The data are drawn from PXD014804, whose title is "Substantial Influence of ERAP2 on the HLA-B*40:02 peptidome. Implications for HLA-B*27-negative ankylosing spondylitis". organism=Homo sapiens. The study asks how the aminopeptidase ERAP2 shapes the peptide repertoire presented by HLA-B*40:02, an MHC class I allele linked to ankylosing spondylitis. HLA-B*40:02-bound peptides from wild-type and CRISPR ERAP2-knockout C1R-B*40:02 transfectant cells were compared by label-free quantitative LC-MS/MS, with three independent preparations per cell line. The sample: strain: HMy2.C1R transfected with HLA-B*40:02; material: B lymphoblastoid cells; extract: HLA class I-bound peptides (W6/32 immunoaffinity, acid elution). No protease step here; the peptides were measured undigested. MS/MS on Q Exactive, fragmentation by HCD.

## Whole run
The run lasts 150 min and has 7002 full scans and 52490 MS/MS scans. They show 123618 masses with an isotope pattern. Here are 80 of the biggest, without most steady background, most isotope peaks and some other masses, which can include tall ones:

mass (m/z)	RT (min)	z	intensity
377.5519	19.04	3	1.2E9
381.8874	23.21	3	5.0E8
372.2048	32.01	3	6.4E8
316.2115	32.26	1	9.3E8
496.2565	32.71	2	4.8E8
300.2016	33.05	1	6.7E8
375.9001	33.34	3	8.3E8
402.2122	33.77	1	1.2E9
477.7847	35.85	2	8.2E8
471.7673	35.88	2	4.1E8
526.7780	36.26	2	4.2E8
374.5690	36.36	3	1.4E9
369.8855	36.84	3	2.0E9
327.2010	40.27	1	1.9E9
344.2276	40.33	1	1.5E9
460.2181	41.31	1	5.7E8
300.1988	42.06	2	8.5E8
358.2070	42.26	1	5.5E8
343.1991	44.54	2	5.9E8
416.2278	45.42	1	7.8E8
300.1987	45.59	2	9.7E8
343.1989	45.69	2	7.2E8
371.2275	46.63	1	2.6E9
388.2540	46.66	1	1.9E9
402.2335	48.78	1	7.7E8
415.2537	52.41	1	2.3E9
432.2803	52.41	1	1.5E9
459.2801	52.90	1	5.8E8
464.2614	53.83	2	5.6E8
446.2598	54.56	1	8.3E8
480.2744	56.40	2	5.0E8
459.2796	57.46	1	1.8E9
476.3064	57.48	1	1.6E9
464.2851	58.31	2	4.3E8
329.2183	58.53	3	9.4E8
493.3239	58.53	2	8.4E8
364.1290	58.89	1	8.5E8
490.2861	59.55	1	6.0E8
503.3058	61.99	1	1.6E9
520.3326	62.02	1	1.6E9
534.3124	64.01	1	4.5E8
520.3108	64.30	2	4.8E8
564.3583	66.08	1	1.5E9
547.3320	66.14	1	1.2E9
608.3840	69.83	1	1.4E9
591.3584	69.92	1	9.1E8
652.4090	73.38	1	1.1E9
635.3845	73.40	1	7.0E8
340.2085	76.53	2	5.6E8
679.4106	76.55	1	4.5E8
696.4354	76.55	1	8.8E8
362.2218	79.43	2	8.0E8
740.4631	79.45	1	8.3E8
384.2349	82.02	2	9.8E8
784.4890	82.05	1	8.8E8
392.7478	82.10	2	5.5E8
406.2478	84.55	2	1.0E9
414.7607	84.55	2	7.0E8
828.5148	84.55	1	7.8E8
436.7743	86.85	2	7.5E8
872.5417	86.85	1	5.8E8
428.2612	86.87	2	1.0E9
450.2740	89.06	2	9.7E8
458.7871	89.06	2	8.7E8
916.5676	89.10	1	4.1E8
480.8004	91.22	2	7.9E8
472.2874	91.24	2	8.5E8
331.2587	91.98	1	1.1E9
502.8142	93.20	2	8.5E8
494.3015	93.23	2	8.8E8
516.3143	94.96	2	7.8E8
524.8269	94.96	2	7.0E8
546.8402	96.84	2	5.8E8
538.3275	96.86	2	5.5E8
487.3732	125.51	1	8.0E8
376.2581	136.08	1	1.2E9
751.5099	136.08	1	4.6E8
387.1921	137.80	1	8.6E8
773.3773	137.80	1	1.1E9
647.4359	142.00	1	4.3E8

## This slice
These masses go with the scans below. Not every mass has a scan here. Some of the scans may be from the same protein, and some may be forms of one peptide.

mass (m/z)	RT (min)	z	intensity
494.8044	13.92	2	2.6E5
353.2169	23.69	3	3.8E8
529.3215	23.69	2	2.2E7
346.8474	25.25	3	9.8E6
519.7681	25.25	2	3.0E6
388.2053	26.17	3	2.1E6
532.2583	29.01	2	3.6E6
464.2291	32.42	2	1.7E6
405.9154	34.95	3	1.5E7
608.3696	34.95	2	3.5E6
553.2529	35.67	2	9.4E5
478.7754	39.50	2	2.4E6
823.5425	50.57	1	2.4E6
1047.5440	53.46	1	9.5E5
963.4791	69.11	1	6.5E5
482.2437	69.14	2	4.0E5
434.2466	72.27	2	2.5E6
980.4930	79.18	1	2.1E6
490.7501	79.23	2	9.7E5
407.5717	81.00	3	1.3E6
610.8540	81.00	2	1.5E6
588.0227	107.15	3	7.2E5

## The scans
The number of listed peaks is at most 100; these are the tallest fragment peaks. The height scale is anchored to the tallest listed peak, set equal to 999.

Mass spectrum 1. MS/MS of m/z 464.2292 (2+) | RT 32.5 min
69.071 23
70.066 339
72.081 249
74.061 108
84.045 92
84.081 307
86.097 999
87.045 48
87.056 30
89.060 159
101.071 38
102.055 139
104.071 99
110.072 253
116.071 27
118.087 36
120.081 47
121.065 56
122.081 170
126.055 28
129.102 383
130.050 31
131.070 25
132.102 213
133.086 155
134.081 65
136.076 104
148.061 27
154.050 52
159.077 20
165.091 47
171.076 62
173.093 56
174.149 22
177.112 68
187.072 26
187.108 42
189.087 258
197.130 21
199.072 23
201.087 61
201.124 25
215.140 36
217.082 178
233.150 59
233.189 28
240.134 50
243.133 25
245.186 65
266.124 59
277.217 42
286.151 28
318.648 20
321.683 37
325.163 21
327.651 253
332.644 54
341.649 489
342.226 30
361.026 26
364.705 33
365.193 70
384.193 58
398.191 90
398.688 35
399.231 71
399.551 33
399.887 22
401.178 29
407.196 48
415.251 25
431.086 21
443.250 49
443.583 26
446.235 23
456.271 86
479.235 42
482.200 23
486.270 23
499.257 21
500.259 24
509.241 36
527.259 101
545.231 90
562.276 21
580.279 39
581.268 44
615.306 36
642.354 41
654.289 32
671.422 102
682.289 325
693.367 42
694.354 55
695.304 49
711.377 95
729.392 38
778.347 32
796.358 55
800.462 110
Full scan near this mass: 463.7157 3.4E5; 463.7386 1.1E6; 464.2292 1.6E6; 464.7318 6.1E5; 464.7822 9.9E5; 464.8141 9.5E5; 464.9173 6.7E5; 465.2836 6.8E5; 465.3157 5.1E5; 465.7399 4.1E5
Proposed peptides: {"SEGAHVNTL": "confident, 99%"}
Ions assigned: imm L/I = 86.097; a2 = 189.087; imm H = 110.072; imm V = 72.081; y1 = 132.102; b2 = 217.082; imm E = 102.055; imm T = 74.061; y7 = 711.377; imm E-H2O = 84.045; GAHV internal = 365.193; y2 = 233.150; GAH internal = 266.124; b8 = 796.358; y7-NH3 = 694.354; b7 = 695.304; b6 = 581.268; y7-H2O = 693.367; y2-H2O = 215.140; b8-H2O = 778.347; imm N = 87.056; b5 = 482.200; b2-H2O = 199.072

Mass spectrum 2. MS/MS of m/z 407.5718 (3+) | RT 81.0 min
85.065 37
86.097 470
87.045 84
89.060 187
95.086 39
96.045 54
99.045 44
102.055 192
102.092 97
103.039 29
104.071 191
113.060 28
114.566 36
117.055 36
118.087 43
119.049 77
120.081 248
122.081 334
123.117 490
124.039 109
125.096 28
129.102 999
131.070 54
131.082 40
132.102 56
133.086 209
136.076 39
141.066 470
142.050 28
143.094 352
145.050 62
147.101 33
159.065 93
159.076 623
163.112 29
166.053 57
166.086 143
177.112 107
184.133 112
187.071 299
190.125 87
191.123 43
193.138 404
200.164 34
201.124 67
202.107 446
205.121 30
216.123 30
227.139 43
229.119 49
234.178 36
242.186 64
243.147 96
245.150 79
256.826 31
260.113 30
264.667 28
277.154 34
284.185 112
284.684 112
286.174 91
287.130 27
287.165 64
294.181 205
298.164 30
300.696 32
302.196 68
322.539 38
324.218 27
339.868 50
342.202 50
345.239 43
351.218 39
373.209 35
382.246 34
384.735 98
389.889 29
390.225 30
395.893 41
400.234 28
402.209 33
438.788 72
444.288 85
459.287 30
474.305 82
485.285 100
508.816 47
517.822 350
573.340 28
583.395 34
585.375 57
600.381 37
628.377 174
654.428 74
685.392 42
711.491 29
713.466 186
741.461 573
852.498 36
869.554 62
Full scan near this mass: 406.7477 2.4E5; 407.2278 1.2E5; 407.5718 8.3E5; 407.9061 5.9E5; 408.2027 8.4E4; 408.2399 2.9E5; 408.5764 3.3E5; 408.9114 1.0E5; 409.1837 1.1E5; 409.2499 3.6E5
Proposed peptides: {"GESALRSLIKF": "confident, 99%"}
Ions assigned: a2 = 159.076; imm L/I = 86.097; y9(2+) = 517.822; b2 = 187.071; imm F = 120.081; y2 = 294.181; imm E = 102.055; y1 = 166.086; y8(2+) = 474.305; y7(2+) = 438.788; y9-H2O(2+) = 508.816; y6(2+) = 382.246; y2-NH3 = 277.154; y10-H2O(2+) = 573.340

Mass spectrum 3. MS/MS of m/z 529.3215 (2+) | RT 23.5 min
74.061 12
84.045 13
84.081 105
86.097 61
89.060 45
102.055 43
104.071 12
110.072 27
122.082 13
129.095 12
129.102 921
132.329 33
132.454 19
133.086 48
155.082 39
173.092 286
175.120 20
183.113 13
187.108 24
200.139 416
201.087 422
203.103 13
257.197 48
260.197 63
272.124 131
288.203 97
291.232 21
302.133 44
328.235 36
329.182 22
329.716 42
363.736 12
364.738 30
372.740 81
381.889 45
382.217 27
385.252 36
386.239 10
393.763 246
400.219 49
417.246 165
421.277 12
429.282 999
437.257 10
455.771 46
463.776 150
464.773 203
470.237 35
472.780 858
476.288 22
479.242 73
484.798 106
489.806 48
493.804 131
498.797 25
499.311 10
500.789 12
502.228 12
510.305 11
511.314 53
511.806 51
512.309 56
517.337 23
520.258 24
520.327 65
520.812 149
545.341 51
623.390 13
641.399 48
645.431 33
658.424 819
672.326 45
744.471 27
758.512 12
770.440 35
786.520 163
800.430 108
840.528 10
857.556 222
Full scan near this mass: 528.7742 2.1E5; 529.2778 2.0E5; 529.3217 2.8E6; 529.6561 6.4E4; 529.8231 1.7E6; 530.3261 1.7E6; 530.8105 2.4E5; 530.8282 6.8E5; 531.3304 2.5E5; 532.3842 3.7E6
Proposed peptides: {"AEAKKIERL": "confident, 99%"}
Ions assigned: y7(2+) = 429.282; y5 = 658.424; b2 = 201.087; AK internal = 200.139; a2 = 173.092; y6(2+) = 393.763; y7 = 857.556; y3 = 417.246; y6 = 786.520; b8(2+) = 463.776; parent-NH3(2+) = 520.812; y8(2+) = 493.804; b3 = 272.124; y8-H2O(2+) = 484.798; imm K-NH3 = 84.081; y2 = 288.203; imm L/I = 86.097; b4 = 400.219; b6 = 641.399; KK internal = 257.197; imm E = 102.055; y5(2+) = 329.716; y6-NH3(2+) = 385.252; AKK internal = 328.235; b7 = 770.440; EAK internal = 329.182; b6-H2O = 623.390; imm E-H2O = 84.045; b5-H2O = 510.305; y7-NH3 = 840.528

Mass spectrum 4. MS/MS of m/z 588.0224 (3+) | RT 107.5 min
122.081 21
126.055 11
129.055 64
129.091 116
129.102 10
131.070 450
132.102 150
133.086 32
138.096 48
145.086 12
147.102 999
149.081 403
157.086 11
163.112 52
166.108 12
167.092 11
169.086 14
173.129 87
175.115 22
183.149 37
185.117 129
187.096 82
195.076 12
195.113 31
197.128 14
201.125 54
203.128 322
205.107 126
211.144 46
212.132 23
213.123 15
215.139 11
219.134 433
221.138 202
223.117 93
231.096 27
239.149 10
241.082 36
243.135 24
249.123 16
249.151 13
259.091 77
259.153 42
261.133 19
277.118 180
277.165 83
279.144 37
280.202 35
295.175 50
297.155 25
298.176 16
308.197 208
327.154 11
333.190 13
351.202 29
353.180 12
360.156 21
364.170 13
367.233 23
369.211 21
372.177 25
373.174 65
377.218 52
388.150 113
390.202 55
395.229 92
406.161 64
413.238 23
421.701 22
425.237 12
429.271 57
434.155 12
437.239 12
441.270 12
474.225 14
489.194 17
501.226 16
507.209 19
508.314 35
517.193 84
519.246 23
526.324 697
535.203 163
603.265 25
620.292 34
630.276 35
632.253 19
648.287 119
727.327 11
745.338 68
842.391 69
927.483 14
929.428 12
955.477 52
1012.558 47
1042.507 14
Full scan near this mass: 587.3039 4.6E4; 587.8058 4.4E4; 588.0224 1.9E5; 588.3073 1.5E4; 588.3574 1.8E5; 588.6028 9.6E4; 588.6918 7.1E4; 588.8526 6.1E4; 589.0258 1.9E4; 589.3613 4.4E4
Proposed peptides: no peptide assigned

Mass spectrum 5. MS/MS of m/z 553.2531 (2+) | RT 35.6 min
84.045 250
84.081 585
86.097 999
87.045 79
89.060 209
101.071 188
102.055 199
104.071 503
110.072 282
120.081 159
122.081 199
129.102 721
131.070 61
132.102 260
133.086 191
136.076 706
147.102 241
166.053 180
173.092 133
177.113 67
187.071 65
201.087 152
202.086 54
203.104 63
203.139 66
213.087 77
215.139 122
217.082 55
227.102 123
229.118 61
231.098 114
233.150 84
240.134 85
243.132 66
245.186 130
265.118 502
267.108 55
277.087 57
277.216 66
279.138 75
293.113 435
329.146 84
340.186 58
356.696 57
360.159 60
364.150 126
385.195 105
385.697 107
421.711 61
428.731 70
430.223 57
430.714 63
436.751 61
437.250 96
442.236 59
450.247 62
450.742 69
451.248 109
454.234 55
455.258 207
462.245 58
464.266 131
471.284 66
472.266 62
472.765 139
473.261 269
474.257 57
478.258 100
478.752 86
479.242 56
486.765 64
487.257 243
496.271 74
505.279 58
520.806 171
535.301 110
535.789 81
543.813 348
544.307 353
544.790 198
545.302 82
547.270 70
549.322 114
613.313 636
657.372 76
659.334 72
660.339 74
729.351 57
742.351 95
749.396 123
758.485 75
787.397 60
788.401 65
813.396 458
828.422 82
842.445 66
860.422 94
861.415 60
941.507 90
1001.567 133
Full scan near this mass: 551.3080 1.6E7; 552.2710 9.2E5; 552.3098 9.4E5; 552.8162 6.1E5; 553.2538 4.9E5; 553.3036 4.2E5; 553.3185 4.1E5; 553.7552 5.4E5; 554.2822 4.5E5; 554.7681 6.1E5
Proposed peptides: {"YEAEPRPPM(ox)": "confident, 98%"}
Ions assigned: imm Y = 136.076; y5 = 613.313; a2 = 265.118; y7 = 813.396; b2 = 293.113; imm E-H2O = 84.045; imm E = 102.055; y1 = 166.053; b3 = 364.150; y7-CH4SO = 749.396; y6 = 742.351; y3 = 360.159

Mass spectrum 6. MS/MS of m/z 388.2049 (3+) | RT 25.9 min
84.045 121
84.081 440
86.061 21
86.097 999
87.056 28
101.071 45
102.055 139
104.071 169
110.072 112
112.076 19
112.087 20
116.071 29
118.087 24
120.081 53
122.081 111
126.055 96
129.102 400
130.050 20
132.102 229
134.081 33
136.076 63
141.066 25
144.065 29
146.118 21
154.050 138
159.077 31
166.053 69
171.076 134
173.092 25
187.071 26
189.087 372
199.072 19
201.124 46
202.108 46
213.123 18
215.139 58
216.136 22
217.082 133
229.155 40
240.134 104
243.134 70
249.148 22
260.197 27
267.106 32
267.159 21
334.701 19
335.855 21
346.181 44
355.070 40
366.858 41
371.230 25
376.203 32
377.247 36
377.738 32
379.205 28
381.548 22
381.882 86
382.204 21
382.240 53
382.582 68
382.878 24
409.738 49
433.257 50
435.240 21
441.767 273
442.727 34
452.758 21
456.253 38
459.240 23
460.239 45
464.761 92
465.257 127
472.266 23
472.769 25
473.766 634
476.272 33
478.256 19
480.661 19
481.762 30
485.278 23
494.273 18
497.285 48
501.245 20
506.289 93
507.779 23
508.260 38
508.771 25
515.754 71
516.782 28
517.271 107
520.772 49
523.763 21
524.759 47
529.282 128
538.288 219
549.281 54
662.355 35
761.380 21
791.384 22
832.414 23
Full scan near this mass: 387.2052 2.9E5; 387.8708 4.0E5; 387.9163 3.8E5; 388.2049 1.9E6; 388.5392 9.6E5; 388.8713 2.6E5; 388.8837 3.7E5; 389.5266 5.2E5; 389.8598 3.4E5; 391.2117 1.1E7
Proposed peptides: {"SEQRINRIM(ox)": "confident, 99%"}
Ions assigned: imm L/I = 86.097; y7(2+) = 473.766; a2 = 189.087; y7-CH4SO(2+) = 441.767; y8(2+) = 538.288; imm E = 102.055; b2 = 217.082; y8-H2O(2+) = 529.282; y7-NH3(2+) = 465.257; imm E-H2O = 84.045; y8-CH4SO(2+) = 506.289; y1 = 166.053; y2-CH4SO = 215.139; y4 = 549.281; y6(2+) = 409.738; imm Q = 101.071; y6-CH4SO(2+) = 377.738; imm N = 87.056; y3 = 435.240; parent-H2O(3+) = 382.204; b4 = 501.245; imm R-NH3 = 112.087; b2-H2O = 199.072

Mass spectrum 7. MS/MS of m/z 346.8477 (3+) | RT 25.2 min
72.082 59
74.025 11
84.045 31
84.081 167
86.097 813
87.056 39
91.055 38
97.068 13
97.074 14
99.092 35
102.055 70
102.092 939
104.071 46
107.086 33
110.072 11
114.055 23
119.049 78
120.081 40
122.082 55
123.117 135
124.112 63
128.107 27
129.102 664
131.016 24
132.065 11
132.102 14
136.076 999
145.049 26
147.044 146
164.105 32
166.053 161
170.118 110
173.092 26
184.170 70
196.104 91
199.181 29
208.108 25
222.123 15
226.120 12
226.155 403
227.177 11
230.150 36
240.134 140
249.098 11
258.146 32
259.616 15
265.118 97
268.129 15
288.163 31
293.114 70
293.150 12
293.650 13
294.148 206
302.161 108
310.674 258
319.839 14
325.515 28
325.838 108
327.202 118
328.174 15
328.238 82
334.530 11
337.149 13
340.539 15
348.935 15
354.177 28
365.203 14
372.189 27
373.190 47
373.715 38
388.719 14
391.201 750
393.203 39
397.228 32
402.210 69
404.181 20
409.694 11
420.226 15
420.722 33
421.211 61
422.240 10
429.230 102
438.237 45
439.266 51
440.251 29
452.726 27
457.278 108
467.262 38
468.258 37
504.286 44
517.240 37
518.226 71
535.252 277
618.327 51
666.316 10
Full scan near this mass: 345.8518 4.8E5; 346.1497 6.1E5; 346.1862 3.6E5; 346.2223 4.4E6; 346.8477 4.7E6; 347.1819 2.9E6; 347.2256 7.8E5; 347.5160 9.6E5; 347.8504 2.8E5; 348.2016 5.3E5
Proposed peptides: {"YEKNLPKM(ox)": "confident, 99%"}
Ions assigned: imm Y = 136.076; imm L/I = 86.097; y3 = 391.201; PK internal = 226.155; b4 = 535.252; y2 = 294.148; imm K-NH3 = 84.081; y1 = 166.053; EK-H2O internal = 240.134; y3-CH4SO = 327.202; y7-H2O(2+) = 429.230; a2 = 265.118; y3(2+) = 196.104; b4-NH3 = 518.226; b2 = 293.114; imm E = 102.055; b3 = 421.211; y5 = 618.327; y3-H2O = 373.190; y7(2+) = 438.237; y4 = 504.286; imm N = 87.056; y6(2+) = 373.715; b4-H2O = 517.240; y2-CH4SO = 230.150; EK internal = 258.146; y3-CH4SO(2+) = 164.105; imm E-H2O = 84.045; parent-CH4SO(3+) = 325.515; EKN-H2O internal = 354.177; EKN internal = 372.189; b3-NH3 = 404.181; b4-NH3(2+) = 259.616; b4(2+) = 268.129; y6-NH3(2+) = 365.203

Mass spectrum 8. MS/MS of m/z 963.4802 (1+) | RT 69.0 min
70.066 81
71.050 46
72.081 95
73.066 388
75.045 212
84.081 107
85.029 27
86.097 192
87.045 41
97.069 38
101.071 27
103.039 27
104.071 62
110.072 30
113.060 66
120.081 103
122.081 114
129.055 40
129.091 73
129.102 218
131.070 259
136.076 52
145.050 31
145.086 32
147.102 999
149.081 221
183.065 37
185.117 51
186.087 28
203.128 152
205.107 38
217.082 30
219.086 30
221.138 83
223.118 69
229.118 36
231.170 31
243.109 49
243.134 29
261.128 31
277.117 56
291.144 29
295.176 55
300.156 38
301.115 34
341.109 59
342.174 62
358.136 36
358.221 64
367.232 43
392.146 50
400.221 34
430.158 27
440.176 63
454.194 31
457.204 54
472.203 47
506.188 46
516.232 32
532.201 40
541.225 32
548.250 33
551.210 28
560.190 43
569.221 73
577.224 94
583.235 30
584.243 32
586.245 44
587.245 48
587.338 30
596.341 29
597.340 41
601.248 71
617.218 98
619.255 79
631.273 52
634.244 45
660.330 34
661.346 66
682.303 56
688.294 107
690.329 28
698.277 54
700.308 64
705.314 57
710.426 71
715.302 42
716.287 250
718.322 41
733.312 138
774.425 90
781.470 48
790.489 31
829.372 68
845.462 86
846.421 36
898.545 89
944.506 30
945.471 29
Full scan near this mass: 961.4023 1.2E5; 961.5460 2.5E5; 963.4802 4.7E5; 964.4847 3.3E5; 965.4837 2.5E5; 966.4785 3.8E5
Proposed peptides: {"FEDNAGVIV": "confident, 99%"}
Ions assigned: b7-NH3 = 716.287; imm L/I = 86.097; b7 = 733.312; imm F = 120.081; b6-NH3 = 617.218; imm V = 72.081; b5 = 577.224; b8-NH3 = 829.372; a7 = 705.314; b2 = 277.117; b3 = 392.146; b4 = 506.188; b6 = 634.244; b7-H2O = 715.302; y2 = 231.170; parent-H2O = 945.471

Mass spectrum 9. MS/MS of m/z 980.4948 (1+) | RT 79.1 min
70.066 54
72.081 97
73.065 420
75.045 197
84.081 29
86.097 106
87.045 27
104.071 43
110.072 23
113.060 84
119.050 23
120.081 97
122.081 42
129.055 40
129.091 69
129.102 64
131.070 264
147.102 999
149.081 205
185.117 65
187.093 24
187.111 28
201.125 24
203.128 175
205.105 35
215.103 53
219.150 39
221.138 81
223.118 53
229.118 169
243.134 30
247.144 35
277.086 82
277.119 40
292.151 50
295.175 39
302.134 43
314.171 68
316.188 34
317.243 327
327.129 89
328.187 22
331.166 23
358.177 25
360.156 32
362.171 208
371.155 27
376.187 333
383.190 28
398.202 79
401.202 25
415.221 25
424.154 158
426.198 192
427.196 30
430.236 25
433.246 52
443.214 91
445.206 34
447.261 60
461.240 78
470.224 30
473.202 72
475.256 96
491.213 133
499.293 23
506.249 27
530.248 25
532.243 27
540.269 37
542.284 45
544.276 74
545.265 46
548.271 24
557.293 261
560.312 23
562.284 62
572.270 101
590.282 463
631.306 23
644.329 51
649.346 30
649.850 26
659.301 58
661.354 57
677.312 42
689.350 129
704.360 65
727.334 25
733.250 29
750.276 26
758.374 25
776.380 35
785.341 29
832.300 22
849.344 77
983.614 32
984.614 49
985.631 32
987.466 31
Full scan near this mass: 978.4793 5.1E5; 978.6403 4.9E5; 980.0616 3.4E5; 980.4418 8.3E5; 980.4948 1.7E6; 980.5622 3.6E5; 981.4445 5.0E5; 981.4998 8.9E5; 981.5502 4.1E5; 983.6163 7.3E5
Proposed peptides: {"VEFVDVSSV": "confident, 99%"}
Ions assigned: b5 = 590.282; b3 = 376.187; b2 = 229.118; b6 = 689.350; b5-H2O = 572.270; imm V = 72.081; imm F = 120.081; b4 = 475.256; a5 = 562.284; a4 = 447.261; a6 = 661.354; y3 = 292.151; b7 = 776.380; y5 = 506.249; b7-H2O = 758.374; a2 = 201.125

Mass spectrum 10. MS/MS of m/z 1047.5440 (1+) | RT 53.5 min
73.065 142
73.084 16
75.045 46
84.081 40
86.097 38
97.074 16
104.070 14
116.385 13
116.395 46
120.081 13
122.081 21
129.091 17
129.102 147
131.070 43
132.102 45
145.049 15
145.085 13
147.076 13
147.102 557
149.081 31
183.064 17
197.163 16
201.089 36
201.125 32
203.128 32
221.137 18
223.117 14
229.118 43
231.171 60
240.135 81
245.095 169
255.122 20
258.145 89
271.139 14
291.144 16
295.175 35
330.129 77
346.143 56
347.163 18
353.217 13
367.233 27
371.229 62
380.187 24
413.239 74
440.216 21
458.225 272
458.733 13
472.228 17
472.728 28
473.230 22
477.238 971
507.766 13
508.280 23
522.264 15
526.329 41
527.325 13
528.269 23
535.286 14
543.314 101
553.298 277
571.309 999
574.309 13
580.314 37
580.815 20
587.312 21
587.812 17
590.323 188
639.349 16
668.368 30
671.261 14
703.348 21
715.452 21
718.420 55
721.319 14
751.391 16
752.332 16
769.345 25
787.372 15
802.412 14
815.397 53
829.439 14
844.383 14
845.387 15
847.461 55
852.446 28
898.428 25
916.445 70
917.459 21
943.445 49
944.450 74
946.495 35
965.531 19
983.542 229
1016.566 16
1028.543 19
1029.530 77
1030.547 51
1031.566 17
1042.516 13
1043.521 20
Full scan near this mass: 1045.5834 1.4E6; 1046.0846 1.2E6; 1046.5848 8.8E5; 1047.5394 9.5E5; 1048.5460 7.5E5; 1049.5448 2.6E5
Proposed peptides: {"AEEKLPM(ox)TL": "confident, 99%"}
Ions assigned: b5 = 571.309; y4 = 477.238; b5-H2O = 553.298; b4 = 458.225; parent-CH4SO = 983.542; y5 = 590.323; PM(ox) internal = 245.095; a5 = 543.314; EK internal = 258.145; EK-H2O internal = 240.135; b3 = 330.129; parent-H2O = 1029.530; y4-CH4SO = 413.239; b8 = 916.445; EKL internal = 371.229; PM(ox)T internal = 346.143; y6 = 718.420; y7 = 847.461; b7 = 815.397; y1 = 132.102; imm K-NH3 = 84.081; imm L/I = 86.097; b2 = 201.089; b6 = 668.368; b8-CH4SO = 852.446; b8-H2O = 898.428; y3 = 380.187; b4-H2O = 440.216; EKL-H2O internal = 353.217

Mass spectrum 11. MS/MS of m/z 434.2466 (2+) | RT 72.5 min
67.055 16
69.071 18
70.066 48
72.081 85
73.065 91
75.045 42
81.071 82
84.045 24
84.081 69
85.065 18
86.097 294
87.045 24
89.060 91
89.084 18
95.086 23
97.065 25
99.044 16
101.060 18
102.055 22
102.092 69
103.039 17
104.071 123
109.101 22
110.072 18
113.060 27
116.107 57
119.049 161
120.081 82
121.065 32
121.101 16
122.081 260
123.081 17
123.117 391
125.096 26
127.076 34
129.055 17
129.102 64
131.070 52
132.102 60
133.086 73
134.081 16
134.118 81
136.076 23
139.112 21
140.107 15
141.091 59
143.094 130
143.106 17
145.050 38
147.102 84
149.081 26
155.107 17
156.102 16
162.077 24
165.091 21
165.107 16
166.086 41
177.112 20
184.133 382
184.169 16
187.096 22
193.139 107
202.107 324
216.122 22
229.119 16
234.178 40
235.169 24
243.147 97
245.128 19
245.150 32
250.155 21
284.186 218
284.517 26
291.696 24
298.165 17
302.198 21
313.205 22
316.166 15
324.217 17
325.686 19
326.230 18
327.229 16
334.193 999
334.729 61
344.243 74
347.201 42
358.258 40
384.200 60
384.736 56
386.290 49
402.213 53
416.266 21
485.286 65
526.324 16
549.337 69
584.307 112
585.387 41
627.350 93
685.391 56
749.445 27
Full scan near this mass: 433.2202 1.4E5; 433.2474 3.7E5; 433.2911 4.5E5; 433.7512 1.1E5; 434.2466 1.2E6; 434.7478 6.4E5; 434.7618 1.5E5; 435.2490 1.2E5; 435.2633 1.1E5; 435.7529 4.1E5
Proposed peptides: unassigned

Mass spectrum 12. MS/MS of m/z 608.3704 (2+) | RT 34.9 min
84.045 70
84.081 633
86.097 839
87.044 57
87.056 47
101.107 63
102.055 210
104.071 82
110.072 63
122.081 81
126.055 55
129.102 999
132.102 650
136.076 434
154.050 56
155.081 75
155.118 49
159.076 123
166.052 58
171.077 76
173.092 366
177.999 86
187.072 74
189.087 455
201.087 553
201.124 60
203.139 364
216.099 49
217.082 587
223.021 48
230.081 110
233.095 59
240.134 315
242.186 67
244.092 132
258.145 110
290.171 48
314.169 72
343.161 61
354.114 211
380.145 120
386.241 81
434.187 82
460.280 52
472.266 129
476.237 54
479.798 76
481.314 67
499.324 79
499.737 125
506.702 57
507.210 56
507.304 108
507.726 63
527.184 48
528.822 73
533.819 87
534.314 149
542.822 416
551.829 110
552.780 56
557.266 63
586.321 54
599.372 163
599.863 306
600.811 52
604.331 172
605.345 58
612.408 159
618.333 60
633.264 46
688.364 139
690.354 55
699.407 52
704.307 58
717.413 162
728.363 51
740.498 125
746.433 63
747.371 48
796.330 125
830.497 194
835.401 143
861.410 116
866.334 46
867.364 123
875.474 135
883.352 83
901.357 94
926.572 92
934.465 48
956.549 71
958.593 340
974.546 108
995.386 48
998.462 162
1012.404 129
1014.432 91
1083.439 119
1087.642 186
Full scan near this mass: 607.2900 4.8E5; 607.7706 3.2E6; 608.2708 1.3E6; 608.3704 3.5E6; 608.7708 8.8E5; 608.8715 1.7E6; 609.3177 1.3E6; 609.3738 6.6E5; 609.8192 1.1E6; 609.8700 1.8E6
Proposed peptides: {"KEKLLKGESAL": "confident, 99%"}
Ions assigned: imm L/I = 86.097; y1 = 132.102; imm K-NH3 = 84.081; b10(2+) = 542.822; y2 = 203.139; y9 = 958.593; b2-H2O = 240.134; imm E = 102.055; y8 = 830.497; y10 = 1087.642; y6 = 604.331; y7 = 717.413; b5 = 612.408; b10-NH3(2+) = 534.314; b6 = 740.498; b2 = 258.145; b9(2+) = 507.304; b8 = 926.572; b10-H2O(2+) = 533.819; b3 = 386.241; b4 = 499.324; y9(2+) = 479.798; imm E-H2O = 84.045; b4-H2O = 481.314; a1 = 101.107; y5 = 476.237; y6-H2O = 586.321; y7-H2O = 699.407; y3 = 290.171
Another precursor seems to contribute: SEYM(ox)NNKEAL (2+), giving b2 = 217.082; b3 = 380.145; y4 = 460.280; b4 = 527.184; y6 = 688.364; y7 = 835.401; y8 = 998.462; b8 = 1012.404; b9 = 1083.439

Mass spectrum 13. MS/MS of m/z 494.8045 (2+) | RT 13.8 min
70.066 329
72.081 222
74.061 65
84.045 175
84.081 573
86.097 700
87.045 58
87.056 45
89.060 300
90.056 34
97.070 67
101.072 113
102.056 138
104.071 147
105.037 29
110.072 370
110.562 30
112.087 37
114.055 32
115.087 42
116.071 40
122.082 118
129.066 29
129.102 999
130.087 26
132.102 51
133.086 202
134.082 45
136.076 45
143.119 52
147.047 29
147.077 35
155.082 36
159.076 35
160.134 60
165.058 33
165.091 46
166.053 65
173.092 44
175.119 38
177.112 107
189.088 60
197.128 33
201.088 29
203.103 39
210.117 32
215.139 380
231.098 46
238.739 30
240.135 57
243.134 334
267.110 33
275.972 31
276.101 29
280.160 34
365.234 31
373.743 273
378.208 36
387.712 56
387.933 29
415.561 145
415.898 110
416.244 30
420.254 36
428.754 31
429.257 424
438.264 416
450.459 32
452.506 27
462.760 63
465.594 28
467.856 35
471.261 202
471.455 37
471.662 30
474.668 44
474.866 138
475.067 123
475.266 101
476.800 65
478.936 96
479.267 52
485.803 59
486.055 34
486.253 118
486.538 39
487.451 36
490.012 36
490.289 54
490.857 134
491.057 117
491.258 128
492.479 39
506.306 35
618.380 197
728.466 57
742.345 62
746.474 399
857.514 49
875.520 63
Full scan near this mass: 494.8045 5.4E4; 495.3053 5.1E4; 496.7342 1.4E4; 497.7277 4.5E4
Proposed peptides: {"LEKKKTEL": "leaning, 80%", "LEKKKETI": "doubtful, 20%"}
Ions assigned (top candidate): imm L/I = 86.097; imm K-NH3 = 84.081; b7(2+) = 429.257; y7(2+) = 438.264; y6 = 746.474; a2 = 215.139; b2 = 243.134; y6(2+) = 373.743; y5 = 618.380; imm E-H2O = 84.045; imm E = 102.056; imm T = 74.061; y7 = 875.520; parent-H2O(2+) = 485.803; b6 = 728.466; y4 = 490.289; y1 = 132.102; b7 = 857.514; b7-H2O(2+) = 420.254; y6-NH3(2+) = 365.234

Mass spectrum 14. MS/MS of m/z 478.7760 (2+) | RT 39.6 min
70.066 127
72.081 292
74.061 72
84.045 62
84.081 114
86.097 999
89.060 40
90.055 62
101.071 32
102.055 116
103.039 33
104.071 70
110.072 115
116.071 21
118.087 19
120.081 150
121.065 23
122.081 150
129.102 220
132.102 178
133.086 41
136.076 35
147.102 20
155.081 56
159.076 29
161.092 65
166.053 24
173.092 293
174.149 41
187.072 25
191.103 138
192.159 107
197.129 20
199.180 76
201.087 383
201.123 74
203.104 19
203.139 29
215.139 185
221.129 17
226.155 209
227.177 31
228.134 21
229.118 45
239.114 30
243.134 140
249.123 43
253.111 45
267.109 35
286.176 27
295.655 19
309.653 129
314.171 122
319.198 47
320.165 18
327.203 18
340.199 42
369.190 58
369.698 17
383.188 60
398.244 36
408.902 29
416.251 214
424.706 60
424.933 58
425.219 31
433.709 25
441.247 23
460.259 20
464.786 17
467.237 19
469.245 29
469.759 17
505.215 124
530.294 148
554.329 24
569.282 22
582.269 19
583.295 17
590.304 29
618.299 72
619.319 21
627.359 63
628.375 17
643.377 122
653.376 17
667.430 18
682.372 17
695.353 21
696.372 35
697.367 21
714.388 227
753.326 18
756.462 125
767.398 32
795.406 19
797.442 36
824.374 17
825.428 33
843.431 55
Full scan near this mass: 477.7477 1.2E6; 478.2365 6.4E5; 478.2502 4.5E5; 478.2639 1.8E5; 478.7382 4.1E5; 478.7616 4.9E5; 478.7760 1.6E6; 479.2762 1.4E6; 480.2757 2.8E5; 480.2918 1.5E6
Proposed peptides: {"AEIINPKTA": "confident, 99%"}
Ions assigned: imm L/I = 86.097; b2 = 201.087; a2 = 173.092; y4 = 416.251; y5 = 530.294; y2 = 191.103; imm P = 70.066; y7 = 756.462; y6 = 643.377; b3 = 314.171; imm E = 102.055; imm K-NH3 = 84.081; imm T = 74.061; imm E-H2O = 84.045; y1 = 90.055; y3 = 319.198; NPK internal = 340.199; y4-H2O = 398.244; a3 = 286.176; NPKT internal = 441.247; PKT internal = 327.203

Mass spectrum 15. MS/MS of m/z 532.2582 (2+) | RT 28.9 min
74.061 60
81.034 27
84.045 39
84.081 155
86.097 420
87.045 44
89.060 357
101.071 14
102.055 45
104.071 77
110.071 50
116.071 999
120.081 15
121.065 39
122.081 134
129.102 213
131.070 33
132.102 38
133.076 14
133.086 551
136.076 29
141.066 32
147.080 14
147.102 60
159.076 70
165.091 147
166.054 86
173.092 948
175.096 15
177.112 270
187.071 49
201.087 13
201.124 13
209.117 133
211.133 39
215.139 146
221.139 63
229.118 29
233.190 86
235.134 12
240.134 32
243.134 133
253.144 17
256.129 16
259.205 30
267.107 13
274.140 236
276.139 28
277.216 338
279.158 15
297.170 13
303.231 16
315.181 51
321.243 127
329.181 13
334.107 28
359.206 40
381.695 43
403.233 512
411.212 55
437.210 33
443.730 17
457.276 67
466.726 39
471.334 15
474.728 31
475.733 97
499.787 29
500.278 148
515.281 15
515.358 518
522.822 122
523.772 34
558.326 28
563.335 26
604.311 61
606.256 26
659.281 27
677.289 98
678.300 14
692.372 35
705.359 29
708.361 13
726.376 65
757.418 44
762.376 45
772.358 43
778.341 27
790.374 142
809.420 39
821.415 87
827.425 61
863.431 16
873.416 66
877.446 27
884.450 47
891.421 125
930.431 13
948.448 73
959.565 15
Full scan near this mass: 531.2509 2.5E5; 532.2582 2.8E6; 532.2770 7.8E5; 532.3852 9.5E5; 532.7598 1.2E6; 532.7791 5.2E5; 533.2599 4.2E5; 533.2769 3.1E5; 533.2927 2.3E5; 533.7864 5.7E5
Proposed peptides: {"GEM(ox)KGSAITGP": "confident, 99%"}
Ions assigned: y1 = 116.071; y2 = 173.092; imm L/I = 86.097; y3 = 274.140; imm K-NH3 = 84.081; b8 = 790.374; b9 = 891.421; b7 = 677.289; b10 = 948.448; a2 = 159.076; b9-H2O = 873.416; b8-CH4SO = 726.376; b9-CH4SO = 827.425; imm T = 74.061; b2 = 187.071; b10-CH4SO = 884.450; imm E = 102.055; b8-H2O = 772.358; imm E-H2O = 84.045; b9-H2O(2+) = 437.210; b10(2+) = 474.728; b3 = 334.107; y9 = 877.446; b7-H2O = 659.281; b6 = 606.256; a9 = 863.431; y3-H2O = 256.129; b10-H2O = 930.431; GSAI internal = 329.181

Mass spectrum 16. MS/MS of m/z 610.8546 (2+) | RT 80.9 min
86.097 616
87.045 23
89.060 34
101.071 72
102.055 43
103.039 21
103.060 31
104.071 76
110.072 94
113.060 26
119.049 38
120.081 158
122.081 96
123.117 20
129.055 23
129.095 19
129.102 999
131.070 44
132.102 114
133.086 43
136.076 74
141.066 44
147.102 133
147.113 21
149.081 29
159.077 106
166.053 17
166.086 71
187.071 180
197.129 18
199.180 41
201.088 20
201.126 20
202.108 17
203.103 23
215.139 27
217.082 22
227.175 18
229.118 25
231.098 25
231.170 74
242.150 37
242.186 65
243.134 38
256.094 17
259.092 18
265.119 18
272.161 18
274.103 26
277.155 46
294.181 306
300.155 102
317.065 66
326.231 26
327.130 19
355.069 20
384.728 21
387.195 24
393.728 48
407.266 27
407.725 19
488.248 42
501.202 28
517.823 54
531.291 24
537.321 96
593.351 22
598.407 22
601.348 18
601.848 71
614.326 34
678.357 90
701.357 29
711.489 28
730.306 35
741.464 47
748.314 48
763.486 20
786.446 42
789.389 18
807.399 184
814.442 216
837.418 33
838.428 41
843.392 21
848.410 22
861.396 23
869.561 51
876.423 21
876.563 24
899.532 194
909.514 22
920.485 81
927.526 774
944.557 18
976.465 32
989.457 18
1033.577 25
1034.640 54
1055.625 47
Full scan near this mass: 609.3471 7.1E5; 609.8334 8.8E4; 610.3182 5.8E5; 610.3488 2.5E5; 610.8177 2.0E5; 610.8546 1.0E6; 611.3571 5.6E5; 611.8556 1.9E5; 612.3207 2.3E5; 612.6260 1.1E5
Same neutral mass as scan 2, in a different charge state and at about the same time. Recurring here: that scan's b2, y1, y2 and y9(2+).
Proposed peptides: {"GESALRSLIKF": "confident, 99%"}
Ions assigned: b9 = 927.526; imm L/I = 86.097; y2 = 294.181; b8 = 814.442; a9 = 899.532; b2 = 187.071; imm F = 120.081; a2 = 159.077; y1 = 166.086; parent-H2O(2+) = 601.848; IK internal = 242.186; y9(2+) = 517.823; y9 = 1034.640; b10 = 1055.625; y2-NH3 = 277.155; imm E = 102.055; a8 = 786.446; LI-CO internal = 199.180; b6 = 614.326; b7 = 701.357; y3 = 407.266; b3 = 274.103; y7 = 876.563; ES internal = 217.082; b9-H2O = 909.514; y6 = 763.486; b4-H2O = 327.130; b8(2+) = 407.725; LI internal = 227.175; SAL internal = 272.161; b3-H2O = 256.094

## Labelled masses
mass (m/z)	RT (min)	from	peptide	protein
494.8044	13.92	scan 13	LEKKKTEL (uncertain)	IST1, if the peptide is right
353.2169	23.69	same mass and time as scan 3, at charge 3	AEAKKIERL	UTP11
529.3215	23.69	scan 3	AEAKKIERL	UTP11
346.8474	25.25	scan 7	YEKNLPKM(ox)	ACAP2
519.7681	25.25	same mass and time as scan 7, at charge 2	YEKNLPKM(ox)	ACAP2
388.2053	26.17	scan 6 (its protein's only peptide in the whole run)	SEQRINRIM(ox)	CAMLG (rests on one peptide)
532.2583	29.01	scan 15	GEM(ox)KGSAITGP	RPL23
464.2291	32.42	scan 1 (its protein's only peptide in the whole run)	SEGAHVNTL	PHTF1 (rests on one peptide)
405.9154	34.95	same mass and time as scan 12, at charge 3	KEKLLKGESAL	ACAP2
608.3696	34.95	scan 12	KEKLLKGESAL	ACAP2
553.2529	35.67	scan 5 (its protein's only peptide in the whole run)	YEAEPRPPM(ox)	CEBPA (rests on one peptide)
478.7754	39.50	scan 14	AEIINPKTA	ZNF638
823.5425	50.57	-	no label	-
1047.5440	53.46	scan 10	AEEKLPM(ox)TL	PRPF18
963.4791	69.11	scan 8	FEDNAGVIV	RPL23
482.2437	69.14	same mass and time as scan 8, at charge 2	FEDNAGVIV	RPL23
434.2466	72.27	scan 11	no label	-
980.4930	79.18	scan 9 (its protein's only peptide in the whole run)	VEFVDVSSV	RBM39 (rests on one peptide)
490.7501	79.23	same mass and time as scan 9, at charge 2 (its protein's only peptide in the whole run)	VEFVDVSSV	RBM39 (rests on one peptide)
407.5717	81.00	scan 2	GESALRSLIKF	HPS5
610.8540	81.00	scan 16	GESALRSLIKF	HPS5
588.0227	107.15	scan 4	no label	-

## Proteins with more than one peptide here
- Scans 7 and 12: 2 peptides of Arf-GAP with coiled-coil, ANK repeat and PH domain-containing protein 2 (ACAP2, Q15057). These scans cover residues 392-402 and 615-622 of its 778 residues.
- Scans 8 and 15: 2 peptides of Large ribosomal subunit protein uL14 (RPL23, P62829). These scans cover residues 98-106 and 110-120 of its 140 residues.